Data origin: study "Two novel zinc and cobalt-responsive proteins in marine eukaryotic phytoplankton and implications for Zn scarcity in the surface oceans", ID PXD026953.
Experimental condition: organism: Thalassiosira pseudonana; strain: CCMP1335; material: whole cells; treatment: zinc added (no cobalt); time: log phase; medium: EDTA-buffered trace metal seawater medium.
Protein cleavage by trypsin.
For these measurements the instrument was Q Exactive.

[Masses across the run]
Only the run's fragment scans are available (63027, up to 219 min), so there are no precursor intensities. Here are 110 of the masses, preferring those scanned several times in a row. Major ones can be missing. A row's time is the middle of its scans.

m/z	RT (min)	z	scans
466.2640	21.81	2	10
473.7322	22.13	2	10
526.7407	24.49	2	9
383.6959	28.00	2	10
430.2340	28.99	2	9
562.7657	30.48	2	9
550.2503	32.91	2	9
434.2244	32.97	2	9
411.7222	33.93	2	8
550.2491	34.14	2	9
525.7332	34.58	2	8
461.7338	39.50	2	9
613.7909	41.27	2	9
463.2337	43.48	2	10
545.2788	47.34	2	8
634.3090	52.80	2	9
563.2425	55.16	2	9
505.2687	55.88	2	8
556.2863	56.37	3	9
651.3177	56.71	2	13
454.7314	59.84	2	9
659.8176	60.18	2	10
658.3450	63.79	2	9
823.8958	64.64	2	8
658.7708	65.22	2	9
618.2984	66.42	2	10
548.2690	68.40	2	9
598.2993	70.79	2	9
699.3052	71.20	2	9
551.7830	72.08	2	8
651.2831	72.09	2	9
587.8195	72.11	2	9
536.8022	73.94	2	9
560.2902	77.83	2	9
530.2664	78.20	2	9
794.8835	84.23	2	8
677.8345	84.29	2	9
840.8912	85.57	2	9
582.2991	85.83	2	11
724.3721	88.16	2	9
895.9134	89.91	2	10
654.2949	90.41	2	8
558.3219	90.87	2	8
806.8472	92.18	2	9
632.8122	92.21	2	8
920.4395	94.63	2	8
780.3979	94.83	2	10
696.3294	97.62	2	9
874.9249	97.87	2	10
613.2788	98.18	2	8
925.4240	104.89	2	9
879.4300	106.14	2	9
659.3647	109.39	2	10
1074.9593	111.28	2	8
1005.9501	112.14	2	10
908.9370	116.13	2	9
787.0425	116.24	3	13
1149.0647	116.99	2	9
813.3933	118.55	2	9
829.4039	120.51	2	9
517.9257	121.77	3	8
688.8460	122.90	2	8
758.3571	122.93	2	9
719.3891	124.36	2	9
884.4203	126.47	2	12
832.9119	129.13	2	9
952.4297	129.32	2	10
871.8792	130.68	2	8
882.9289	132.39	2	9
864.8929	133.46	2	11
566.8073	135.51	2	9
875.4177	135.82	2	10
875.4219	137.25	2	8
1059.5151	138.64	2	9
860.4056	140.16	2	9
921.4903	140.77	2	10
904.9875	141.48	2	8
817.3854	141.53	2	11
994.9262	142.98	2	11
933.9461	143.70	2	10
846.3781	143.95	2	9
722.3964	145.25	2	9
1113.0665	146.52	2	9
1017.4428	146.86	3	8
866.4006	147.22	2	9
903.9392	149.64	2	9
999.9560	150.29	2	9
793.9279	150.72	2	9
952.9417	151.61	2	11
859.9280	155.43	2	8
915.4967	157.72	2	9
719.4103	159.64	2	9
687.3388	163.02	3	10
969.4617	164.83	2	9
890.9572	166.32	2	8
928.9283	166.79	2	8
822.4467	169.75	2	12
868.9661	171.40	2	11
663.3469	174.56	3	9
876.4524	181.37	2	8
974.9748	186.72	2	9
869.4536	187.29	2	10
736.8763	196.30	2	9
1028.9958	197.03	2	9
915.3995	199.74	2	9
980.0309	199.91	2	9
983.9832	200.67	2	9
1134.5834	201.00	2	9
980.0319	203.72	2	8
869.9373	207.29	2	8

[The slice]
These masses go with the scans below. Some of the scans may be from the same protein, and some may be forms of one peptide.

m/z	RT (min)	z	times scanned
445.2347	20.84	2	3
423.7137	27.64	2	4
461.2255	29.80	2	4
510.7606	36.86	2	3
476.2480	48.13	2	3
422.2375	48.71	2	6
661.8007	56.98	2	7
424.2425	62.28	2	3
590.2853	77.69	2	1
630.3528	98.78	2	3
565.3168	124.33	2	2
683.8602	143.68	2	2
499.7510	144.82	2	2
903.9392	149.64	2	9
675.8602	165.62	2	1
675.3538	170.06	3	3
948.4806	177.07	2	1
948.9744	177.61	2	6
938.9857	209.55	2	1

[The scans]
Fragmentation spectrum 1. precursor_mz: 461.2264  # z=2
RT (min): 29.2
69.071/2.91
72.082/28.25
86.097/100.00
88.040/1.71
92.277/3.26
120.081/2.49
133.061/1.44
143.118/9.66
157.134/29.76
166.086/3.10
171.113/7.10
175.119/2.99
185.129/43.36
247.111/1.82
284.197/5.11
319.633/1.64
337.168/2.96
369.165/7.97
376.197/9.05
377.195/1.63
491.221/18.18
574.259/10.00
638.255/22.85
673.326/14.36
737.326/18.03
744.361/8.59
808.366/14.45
Peak identities: 175.119: y1 | 376.197: y3 | 491.221: y4 | 638.255: y5 | 319.633: y5 2+ | 737.326: y6 | 369.165: y6 2+ | 808.366: y7 | 185.129: b2 | 284.197: b3 | 574.259: y5-CH4SO | 673.326: y6-CH4SO | 337.168: y6-CH4SO 2+ | 744.361: y7-CH4SO | 157.134: a2 | 143.118: internal-AV-CO | 171.113: internal-AV | 247.111: internal-VM(ox) | 72.082: immonium V | 86.097: immonium L/I | 88.040: immonium D
Peptide call: IAVM(ox)DSNR - very strong

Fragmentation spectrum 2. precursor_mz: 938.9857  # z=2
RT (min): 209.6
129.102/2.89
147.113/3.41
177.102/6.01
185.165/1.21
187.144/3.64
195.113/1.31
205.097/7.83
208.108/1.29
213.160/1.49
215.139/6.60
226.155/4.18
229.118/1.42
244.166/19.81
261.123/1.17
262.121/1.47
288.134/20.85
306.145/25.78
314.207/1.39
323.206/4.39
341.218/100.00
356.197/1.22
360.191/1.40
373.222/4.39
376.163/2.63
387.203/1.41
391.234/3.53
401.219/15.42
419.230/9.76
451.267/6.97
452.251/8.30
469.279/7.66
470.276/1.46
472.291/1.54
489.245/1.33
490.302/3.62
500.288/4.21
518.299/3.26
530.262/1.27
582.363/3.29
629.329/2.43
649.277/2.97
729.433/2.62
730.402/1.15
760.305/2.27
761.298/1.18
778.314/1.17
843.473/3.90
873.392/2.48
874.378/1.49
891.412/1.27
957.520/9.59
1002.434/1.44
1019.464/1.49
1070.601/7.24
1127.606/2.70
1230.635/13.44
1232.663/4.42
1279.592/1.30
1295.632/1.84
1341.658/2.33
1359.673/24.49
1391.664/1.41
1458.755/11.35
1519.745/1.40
Peak identities: 147.113: y1 | 244.166: y2 | 341.218: y3 | 469.279: y4 | 582.363: y5 | 729.433: y6 | 843.473: y7 | 957.520: y8 | 1070.601: y9 | 1230.635: y10 | 1359.673: y11 | 1458.755: y12 | 205.097: b2 | 306.145: b3 | 419.230: b4 | 518.299: b5 | 129.102: y1-H2O | 226.155: y2-H2O | 323.206: y3-H2O | 451.267: y4-H2O | 452.251: y4-NH3 | 1341.658: y11-H2O | 288.134: b3-H2O | 401.219: b4-H2O | 500.288: b5-H2O | 629.329: b6-H2O | 1391.664: b12-NH3 | 1519.745: b13-NH3 | 177.102: a2 | 391.234: a4 | 490.302: a5 | 185.165: internal-LV-CO | 187.144: internal-TL-CO | 195.113: internal-PP | 213.160: internal-LV | 215.139: internal-TL | 229.118: internal-VE | 262.121: internal-NF | 314.207: internal-TLV | 376.163: internal-NNF | 489.245: internal-LNNF
Peptide call: GFTLVEC(cam)LNNFIQPPK - very strong

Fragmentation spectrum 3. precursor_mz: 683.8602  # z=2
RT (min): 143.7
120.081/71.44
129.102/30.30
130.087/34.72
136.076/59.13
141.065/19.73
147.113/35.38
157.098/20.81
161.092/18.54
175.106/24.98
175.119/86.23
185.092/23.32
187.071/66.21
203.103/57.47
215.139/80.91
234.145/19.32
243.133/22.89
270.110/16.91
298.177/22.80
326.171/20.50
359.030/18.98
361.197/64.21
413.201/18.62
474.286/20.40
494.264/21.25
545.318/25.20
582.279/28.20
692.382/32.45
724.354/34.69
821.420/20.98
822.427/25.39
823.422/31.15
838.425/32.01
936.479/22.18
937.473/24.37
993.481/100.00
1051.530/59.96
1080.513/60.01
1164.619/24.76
Peak identities: 147.113: y1 | 234.145: y2 | 724.354: y6 | 823.422: y7 | 1051.530: y9 | 1164.619: y10 | 203.103: b2 | 129.102: y1-H2O | 130.087: y1-NH3 | 185.092: b2-H2O | 298.177: b3-H2O | 413.201: b4-H2O | 175.106: a2
Peptide call: TTIDLVEM(ox)TLSK - very strong
Probably co-isolated: ADTSGDEFALWR, 2+, precursor 684.31. Ions: 175.119: y1 | 187.071: b2 | 361.197: y2 | 545.318: y4 | 692.382: y5 | 993.481: y8 | 1080.513: y9

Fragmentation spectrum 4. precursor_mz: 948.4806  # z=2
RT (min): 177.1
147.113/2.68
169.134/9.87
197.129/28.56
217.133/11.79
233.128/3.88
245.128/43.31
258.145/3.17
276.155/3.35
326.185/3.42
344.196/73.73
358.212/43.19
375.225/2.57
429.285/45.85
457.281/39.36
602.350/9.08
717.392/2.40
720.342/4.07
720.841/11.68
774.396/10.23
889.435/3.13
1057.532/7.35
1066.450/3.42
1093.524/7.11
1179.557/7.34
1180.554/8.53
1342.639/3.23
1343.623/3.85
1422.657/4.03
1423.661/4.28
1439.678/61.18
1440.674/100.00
Peak identities: 147.113: y1 | 276.155: y2 | 375.225: y3 | 602.350: y5 | 774.396: y7 | 1179.557: y11 | 1342.639: y12 | 1439.678: y13 | 720.342: y13 2+ | 197.129: b2 | 344.196: b3 | 457.281: b4 | 717.392: b6 | 258.145: y2-H2O | 1422.657: y13-NH3 | 326.185: b3-H2O | 169.134: a2 | 429.285: a4 | 217.133: internal-PF-CO | 245.128: internal-PF | 358.212: internal-PFI | 1180.554: y11 M+1 | 1423.661: y13-NH3 M+1 | 1440.674: y13 M+1
Peptide call: VPFIPYSGFNGDNLVEK - very strong

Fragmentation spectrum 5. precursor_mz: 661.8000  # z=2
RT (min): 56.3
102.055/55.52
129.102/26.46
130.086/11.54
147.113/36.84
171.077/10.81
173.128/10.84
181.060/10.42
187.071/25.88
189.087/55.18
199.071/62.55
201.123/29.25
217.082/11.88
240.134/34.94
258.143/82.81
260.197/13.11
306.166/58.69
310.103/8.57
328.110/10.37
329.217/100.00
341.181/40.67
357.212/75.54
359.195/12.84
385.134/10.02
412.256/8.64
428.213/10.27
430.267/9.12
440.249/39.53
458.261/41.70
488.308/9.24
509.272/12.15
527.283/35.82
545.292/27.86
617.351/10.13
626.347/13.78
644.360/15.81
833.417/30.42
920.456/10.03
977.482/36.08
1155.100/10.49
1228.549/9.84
Peak identities: 147.113: y1 | 260.197: y2 | 488.308: y4 | 617.351: y5 | 920.456: y8 | 977.482: y9 | 217.082: b2 | 129.102: y1-H2O | 130.086: y1-NH3 | 199.071: b2-H2O | 328.110: b3-H2O | 385.134: b4-H2O | 102.055: a1 | 189.087: a2
Peptide call: ESEGSSEEEVLK - very strong

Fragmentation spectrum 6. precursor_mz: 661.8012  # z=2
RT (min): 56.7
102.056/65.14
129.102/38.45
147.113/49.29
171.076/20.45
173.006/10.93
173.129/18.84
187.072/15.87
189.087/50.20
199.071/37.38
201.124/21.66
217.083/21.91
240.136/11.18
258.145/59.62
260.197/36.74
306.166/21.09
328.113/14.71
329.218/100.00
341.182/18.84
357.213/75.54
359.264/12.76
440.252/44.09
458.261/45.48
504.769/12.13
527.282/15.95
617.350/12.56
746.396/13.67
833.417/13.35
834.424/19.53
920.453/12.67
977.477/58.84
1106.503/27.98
The same precursor as scan 5 and at about the same time. The peaks in common include that scan's b2, y1, y2, y5, y8 and y9.
Peak identities: 147.113: y1 | 260.197: y2 | 359.264: y3 | 617.350: y5 | 746.396: y6 | 833.417: y7 | 920.453: y8 | 977.477: y9 | 1106.503: y10 | 217.083: b2 | 129.102: y1-H2O | 199.071: b2-H2O | 328.113: b3-H2O | 102.056: a1 | 189.087: a2 | 187.072: internal-EG
Peptide call: ESEGSSEEEVLK - very strong

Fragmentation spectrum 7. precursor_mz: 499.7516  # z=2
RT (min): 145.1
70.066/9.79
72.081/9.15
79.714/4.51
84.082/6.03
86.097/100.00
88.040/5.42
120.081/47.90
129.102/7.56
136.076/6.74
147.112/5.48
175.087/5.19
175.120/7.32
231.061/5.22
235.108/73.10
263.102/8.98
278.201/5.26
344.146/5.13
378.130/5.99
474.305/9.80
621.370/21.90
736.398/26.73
Peak identities: nothing assigned
Peptide call: not identified

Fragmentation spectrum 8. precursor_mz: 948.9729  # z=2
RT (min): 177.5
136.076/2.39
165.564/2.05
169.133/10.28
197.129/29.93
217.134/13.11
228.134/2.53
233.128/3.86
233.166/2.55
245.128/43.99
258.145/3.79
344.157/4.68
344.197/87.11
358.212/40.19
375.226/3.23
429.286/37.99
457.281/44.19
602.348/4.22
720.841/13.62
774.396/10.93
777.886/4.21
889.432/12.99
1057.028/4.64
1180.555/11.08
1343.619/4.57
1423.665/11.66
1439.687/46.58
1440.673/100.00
Compared with scan 4, this peptide measures about 0.98 Da heavier. The peaks in common include scan 4's b2, b3, b4, y3, y5 and y7. Moved by the same mass, divided by the ion's charge: scan 4's y12 to 1343.619, y13 to 1440.673, y13 2+ to 720.841.
Peak identities: 375.226: y3 | 602.348: y5 | 774.396: y7 | 889.432: y8 | 1343.619: y12 | 1440.673: y13 | 720.841: y13 2+ | 197.129: b2 | 344.197: b3 | 457.281: b4 | 1180.555: b11 | 258.145: y2-H2O | 1423.665: y13-NH3 | 169.133: a2 | 429.286: a4 | 217.134: internal-PF-CO | 228.134: internal-NL | 245.128: internal-PF | 358.212: internal-PFI | 136.076: immonium Y
Peptide call: VPFIPYSGFN(deam)GDNLVEK - very strong

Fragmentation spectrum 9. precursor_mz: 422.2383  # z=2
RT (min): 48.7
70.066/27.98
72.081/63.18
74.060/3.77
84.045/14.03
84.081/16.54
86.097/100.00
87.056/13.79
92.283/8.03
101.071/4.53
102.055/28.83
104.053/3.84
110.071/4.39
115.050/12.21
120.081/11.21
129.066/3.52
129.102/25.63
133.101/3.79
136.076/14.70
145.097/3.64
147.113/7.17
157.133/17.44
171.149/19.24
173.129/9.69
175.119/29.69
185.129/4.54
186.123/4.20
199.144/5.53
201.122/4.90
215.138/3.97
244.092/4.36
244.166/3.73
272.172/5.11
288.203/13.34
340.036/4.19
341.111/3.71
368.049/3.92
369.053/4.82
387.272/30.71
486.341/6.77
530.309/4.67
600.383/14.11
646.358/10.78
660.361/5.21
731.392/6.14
Peak identities: 175.119: y1 | 288.203: y2 | 387.272: y3 | 486.341: y4 | 600.383: y5 | 115.050: b2 | 244.092: b3 | 341.111: b4-NH3 | 87.056: a2 | 171.149: internal-VV-CO | 199.144: internal-VV | 72.081: immonium V | 84.045: immonium E-H2O | 86.097: immonium L/I | 102.055: immonium E
Peptide call: GGENVVIR - strong

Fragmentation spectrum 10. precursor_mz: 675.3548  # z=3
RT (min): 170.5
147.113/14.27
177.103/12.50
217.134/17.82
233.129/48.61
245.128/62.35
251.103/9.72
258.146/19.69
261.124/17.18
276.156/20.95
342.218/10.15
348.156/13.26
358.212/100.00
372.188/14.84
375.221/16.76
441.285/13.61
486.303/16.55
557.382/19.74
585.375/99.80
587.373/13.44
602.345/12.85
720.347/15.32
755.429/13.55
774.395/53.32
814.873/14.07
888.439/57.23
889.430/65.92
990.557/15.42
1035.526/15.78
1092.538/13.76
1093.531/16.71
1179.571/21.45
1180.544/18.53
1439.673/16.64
Relative to scan 4, the neutral mass is about 128.10 Da heavier. Recurring here: that scan's y1, y2, y3, y5, y7, y11, y13 and y13 2+. Shifted by that mass: scan 4's b4 to 585.375 (b5 here).
Peak identities: 147.113: y1 | 276.156: y2 | 375.221: y3 | 602.345: y5 | 774.395: y7 | 888.439: y8 | 1035.526: y9 | 1092.538: y10 | 1179.571: y11 | 1439.673: y13 | 720.347: y13 2+ | 585.375: b5 | 258.146: y2-H2O | 557.382: a5 | 217.134: internal-PF-CO | 233.129: internal-PY-CO | 245.128: internal-PF | 251.103: internal-YS | 261.124: internal-PY | 348.156: internal-PYS | 358.212: internal-PFI
Peptide call: KVPFIPYSGFNGDNLVEK - very strong

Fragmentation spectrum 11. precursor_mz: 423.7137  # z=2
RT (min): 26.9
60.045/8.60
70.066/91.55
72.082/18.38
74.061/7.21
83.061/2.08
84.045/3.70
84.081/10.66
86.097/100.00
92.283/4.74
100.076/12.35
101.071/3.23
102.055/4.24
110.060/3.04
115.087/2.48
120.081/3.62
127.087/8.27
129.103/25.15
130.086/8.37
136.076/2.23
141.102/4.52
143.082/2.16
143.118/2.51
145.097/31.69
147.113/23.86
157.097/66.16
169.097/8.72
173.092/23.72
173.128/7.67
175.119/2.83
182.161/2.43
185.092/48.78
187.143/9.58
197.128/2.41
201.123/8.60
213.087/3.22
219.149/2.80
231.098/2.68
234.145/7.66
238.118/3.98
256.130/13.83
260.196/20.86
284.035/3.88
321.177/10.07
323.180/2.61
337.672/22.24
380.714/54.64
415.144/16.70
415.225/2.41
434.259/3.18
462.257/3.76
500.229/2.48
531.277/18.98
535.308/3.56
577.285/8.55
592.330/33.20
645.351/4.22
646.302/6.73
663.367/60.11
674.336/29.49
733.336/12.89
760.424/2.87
Peak identities: 147.113: y1 | 260.196: y2 | 462.257: y4 | 577.285: y5 | 674.336: y6 | 337.672: y6 2+ | 173.092: b2 | 129.103: y1-H2O | 130.086: y1-NH3 | 145.097: a2 | 415.144: internal-PDSD | 60.045: immonium S | 70.066: immonium P | 74.061: immonium T | 84.081: immonium K-NH3 | 86.097: immonium L/I
Peptide call: ATPDSDLK - strong

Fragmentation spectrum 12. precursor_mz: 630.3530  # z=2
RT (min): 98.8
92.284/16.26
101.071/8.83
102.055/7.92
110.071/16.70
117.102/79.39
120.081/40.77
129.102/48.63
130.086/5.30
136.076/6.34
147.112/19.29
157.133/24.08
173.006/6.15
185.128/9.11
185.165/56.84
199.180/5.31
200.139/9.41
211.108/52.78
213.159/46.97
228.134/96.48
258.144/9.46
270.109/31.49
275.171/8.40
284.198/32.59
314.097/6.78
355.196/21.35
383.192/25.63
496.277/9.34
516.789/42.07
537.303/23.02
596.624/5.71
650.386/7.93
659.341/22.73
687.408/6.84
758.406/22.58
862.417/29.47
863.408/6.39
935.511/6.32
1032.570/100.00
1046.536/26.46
Peak identities: 147.112: y1 | 275.171: y2 | 537.303: y4 | 650.386: y5 | 935.511: y8 | 1032.570: y9 | 516.789: y9 2+ | 228.134: b2 | 129.102: y1-H2O | 130.086: y1-NH3 | 258.144: y2-NH3 | 211.108: b2-NH3 | 200.139: a2 | 270.109: internal-PGD | 383.192: internal-PGDI | 496.277: internal-PGDII | 659.341: internal-PGDIIY | 101.071: immonium Q | 136.076: immonium Y
Peptide call: VQPGDIIYVQK - very strong

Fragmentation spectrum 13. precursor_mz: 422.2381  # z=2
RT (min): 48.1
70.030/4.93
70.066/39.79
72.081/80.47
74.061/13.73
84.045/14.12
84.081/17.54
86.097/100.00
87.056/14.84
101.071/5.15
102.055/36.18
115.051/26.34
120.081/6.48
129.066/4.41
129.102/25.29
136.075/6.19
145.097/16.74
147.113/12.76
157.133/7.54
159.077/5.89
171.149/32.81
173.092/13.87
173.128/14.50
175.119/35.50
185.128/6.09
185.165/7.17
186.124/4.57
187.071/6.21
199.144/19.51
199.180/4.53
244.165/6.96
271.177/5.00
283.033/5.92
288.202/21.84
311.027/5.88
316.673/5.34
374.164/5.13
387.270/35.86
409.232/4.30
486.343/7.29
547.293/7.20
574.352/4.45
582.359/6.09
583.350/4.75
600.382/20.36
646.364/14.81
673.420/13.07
Same precursor as scan 9. The peaks in common include that scan's b2, y1, y2, y3, y4 and y5.
Peak identities: 175.119: y1 | 288.202: y2 | 387.270: y3 | 486.343: y4 | 600.382: y5 | 115.051: b2 | 271.177: y2-NH3 | 583.350: y5-NH3 | 87.056: a2 | 159.077: internal-GE-CO | 171.149: internal-VV-CO | 187.071: internal-GE | 199.144: internal-VV | 72.081: immonium V | 84.045: immonium E-H2O | 86.097: immonium L/I | 102.055: immonium E
Peptide call: GGENVVIR - strong

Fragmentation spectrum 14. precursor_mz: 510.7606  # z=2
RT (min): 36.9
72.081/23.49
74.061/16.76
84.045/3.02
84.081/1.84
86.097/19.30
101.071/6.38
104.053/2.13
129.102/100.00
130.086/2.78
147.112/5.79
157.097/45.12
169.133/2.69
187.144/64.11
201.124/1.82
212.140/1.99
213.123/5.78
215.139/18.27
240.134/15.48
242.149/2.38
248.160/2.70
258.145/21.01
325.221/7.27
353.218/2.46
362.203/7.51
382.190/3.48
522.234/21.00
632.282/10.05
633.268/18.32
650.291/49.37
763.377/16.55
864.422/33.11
Peak identities: 147.112: y1 | 248.160: y2 | 362.203: y3 | 522.234: y4 | 650.291: y5 | 763.377: y6 | 382.190: y6 2+ | 864.422: y7 | 157.097: b2 | 258.145: b3 | 130.086: y1-NH3 | 632.282: y5-H2O | 633.268: y5-NH3 | 240.134: b3-H2O | 353.218: b4-H2O | 129.102: a2 | 187.144: internal-TI-CO | 201.124: internal-VT | 215.139: internal-TI | 242.149: internal-IQ | 72.081: immonium V | 74.061: immonium T | 84.045: immonium Q-NH3 | 84.081: immonium K-NH3 | 86.097: immonium L/I | 101.071: immonium Q
Peptide call: GVTIQC(cam)NTK - very strong

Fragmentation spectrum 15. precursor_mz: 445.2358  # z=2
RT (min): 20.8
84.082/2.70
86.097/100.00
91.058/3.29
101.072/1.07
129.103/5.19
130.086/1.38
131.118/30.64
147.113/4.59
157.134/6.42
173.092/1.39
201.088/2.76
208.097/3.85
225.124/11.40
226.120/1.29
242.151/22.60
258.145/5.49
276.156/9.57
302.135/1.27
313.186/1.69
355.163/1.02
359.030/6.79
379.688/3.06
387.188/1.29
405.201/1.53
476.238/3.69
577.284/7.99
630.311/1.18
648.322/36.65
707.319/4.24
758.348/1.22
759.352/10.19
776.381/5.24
Peak identities: 147.113: y1 | 276.156: y2 | 405.201: y3 | 476.238: y4 | 577.284: y5 | 648.322: y6 | 776.381: y7 | 242.151: b2 | 313.186: b3 | 129.103: y1-H2O | 130.086: y1-NH3 | 258.145: y2-H2O | 387.188: y3-H2O | 630.311: y6-H2O | 759.352: y7-NH3 | 379.688: y7-H2O 2+ | 225.124: b2-NH3 | 173.092: internal-AT | 201.088: internal-AE | 302.135: internal-TAE | 84.082: immonium K-NH3 | 86.097: immonium L/I | 101.072: immonium Q
Peptide call: LQATAEEK - very strong

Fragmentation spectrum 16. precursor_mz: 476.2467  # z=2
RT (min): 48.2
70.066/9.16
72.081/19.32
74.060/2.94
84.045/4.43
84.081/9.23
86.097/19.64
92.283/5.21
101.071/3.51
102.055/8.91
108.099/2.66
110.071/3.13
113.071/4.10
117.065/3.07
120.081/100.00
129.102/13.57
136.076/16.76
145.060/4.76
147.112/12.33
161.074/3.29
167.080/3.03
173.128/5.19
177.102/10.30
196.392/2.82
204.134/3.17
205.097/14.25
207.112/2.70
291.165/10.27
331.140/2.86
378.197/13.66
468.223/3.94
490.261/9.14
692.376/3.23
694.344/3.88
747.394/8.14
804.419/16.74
Peak identities: 147.112: y1 | 204.134: y2 | 291.165: y3 | 378.197: y4 | 747.394: y8 | 804.419: y9 | 205.097: b2 | 129.102: y1-H2O | 177.102: a2 | 117.065: internal-SG-CO | 145.060: internal-SG | 72.081: immonium V | 84.081: immonium K-NH3 | 120.081: immonium F
Peptide call: FGGNVVSSGK - very strong

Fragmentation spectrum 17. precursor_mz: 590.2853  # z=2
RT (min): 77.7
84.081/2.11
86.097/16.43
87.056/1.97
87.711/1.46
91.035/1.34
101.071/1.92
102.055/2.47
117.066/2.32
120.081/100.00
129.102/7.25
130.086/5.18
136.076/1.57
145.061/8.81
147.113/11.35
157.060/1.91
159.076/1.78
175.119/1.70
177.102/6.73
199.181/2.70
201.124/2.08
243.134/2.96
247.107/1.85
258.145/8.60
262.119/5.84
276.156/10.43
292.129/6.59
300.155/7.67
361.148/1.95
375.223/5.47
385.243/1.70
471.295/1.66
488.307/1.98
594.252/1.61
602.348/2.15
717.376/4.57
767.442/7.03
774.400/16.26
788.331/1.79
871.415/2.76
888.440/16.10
Compared with scan 4, this peptide measures about 716.39 Da lighter. Shared peaks include that scan's y1, y2, y3, y5 and y7.
Peak identities: 147.113: y1 | 276.156: y2 | 375.223: y3 | 488.307: y4 | 602.348: y5 | 717.376: y6 | 774.400: y7 | 888.440: y8 | 145.061: b2 | 292.129: b3 | 129.102: y1-H2O | 130.086: y1-NH3 | 258.145: y2-H2O | 871.415: y8-NH3 | 117.066: a2 | 262.119: internal-FN | 84.081: immonium K-NH3 | 86.097: immonium L/I | 87.056: immonium N | 102.055: immonium E | 120.081: immonium F
Peptide call: SGFNGDNLVEK - very strong

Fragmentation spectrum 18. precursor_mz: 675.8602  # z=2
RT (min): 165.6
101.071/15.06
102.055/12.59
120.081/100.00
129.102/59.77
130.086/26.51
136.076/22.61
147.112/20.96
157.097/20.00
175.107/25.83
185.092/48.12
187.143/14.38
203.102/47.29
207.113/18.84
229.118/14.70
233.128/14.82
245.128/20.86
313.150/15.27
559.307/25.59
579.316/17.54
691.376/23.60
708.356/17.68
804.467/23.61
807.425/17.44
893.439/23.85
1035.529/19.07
Relative to scan 3, the neutral mass is about 16.00 Da lighter. The peaks in common include that scan's b2 and y1. Shifted by that mass: scan 3's y6 to 708.356, y7 to 807.425, y9 to 1035.529.
Peak identities: 147.112: y1 | 579.316: y5 | 708.356: y6 | 807.425: y7 | 1035.529: y9 | 203.102: b2 | 129.102: y1-H2O | 130.086: y1-NH3 | 185.092: b2-H2O | 175.107: a2 | 102.055: immonium E
Peptide call: TTIDLVEMTLSK - very strong

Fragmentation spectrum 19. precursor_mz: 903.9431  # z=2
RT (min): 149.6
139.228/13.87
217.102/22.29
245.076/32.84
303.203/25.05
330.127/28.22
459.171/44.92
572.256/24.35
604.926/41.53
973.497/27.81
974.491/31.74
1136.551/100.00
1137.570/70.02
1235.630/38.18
Peak identities: 303.203: y3 | 973.497: y10 | 1136.551: y11 | 1235.630: y12 | 330.127: b3 | 459.171: b4 | 572.256: b5 | 245.076: internal-DE
Peptide call: DVDEIVYNDAGEAIGVK - strong

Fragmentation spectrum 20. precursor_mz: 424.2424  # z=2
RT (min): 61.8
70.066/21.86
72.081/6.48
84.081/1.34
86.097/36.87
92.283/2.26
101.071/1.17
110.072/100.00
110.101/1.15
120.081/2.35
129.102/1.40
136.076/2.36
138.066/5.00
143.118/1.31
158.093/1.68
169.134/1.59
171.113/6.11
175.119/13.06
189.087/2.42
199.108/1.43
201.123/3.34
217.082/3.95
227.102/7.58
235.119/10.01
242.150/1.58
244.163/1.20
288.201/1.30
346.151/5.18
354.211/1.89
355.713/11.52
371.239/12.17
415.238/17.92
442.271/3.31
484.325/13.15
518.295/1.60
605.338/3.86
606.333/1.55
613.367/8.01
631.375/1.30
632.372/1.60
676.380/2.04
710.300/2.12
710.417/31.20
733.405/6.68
Peak identities: 175.119: y1 | 371.239: y3 | 484.325: y4 | 613.367: y5 | 710.417: y6 | 355.713: y6 2+ | 235.119: b2 | 158.093: y1-NH3 | 354.211: y3-NH3 | 346.151: b3-H2O | 415.238: parent-H2O 2+ | 199.108: internal-PE-CO | 227.102: internal-PE | 70.066: immonium P | 72.081: immonium V | 86.097: immonium L/I | 110.072: immonium H
Peptide call: HPELPVR - very strong

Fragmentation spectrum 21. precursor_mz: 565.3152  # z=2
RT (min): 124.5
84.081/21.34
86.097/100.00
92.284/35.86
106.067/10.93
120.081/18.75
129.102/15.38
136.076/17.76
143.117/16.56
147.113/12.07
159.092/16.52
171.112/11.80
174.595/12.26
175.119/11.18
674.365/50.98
Peak identities: 147.113: y1 | 674.365: y6 | 171.112: b2 | 129.102: y1-H2O | 143.117: a2 | 84.081: immonium K-NH3 | 86.097: immonium L/I | 159.092: immonium W
Peptide call: GLVWPVTETK - strong

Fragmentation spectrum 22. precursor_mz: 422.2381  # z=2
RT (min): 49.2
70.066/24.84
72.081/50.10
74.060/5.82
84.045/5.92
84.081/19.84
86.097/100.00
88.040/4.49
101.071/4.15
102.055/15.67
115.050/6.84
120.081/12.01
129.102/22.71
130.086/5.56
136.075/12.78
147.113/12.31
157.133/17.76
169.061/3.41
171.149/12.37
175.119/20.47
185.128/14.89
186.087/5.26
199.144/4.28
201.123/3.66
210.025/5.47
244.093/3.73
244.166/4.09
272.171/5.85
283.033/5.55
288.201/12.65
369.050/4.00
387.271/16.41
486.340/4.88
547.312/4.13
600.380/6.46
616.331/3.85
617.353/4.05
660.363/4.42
Same precursor as scan 13. The peaks in common include that scan's b2, y1, y2, y3, y4 and y5.
Peak identities: 175.119: y1 | 288.201: y2 | 387.271: y3 | 486.340: y4 | 600.380: y5 | 115.050: b2 | 244.093: b3 | 171.149: internal-VV-CO | 199.144: internal-VV | 72.081: immonium V | 84.045: immonium E-H2O | 86.097: immonium L/I | 102.055: immonium E
Peptide call: GGENVVIR - strong

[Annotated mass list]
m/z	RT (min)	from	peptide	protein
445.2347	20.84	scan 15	LQATAEEK	Translation elongation factor alpha (B8C995)
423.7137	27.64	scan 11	ATPDSDLK	H(+)-exporting diphosphatase (B8BUE1)
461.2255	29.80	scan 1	IAVM(ox)DSNR	Translation elongation factor alpha (B8C995)
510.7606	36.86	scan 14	GVTIQC(cam)NTK	Translation elongation factor alpha (B8C995)
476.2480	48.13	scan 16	FGGNVVSSGK	Peptidase A1 domain-containing protein (B8C7E4)
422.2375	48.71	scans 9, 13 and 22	GGENVVIR	Peptidase A1 domain-containing protein (B8C7E4)
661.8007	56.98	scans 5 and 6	ESEGSSEEEVLK	PEPC2
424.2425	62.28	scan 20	HPELPVR	Translation elongation factor alpha (B8C995)
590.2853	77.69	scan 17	SGFNGDNLVEK	Translation elongation factor alpha (B8C995)
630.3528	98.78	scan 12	VQPGDIIYVQK	Translation elongation factor alpha (B8C995)
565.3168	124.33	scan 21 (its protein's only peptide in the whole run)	GLVWPVTETK	very-long-chain (3R)-3-hydroxyacyl-CoA dehydratase (B5YMG6) (rests on one peptide)
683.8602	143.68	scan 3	TTIDLVEM(ox)TLSK	PEPC2
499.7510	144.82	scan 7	not assigned	-
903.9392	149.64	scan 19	DVDEIVYNDAGEAIGVK	Rab GDP dissociation inhibitor (B8BVN8)
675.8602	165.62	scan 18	TTIDLVEMTLSK	PEPC2
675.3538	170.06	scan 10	KVPFIPYSGFNGDNLVEK	Translation elongation factor alpha (B8C995)
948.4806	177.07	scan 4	VPFIPYSGFNGDNLVEK	Translation elongation factor alpha (B8C995)
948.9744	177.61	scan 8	VPFIPYSGFN(deam)GDNLVEK	Translation elongation factor alpha (B8C995)
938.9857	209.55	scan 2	GFTLVEC(cam)LNNFIQPPK	Translation elongation factor alpha (B8C995)

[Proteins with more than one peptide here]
- Scans 1, 2, 4, 8, 10, 12, 14, 15, 17 and 20: 9 peptides of Translation elongation factor alpha (THAPSDRAFT_41829, B8C995, Thalassiosira pseudonana). These scans cover residues 41-48, 69-77, 192-209, 231-246, 248-254, 329-339 and 433-440 of its 453 residues.
- Scans 3, 5, 6 and 18: 2 peptides of phosphoenolpyruvate carboxylase (PEPC2, W8VLS4, Thalassiosira pseudonana). These scans cover residues 916-927 and 1007-1018 of its 1036 residues.
- Scans 9, 13, 16 and 22: 2 peptides of Peptidase A1 domain-containing protein (THAPSDRAFT_41632, B8C7E4, Thalassiosira pseudonana). These scans cover residues 78-85 and 285-294 of its 410 residues.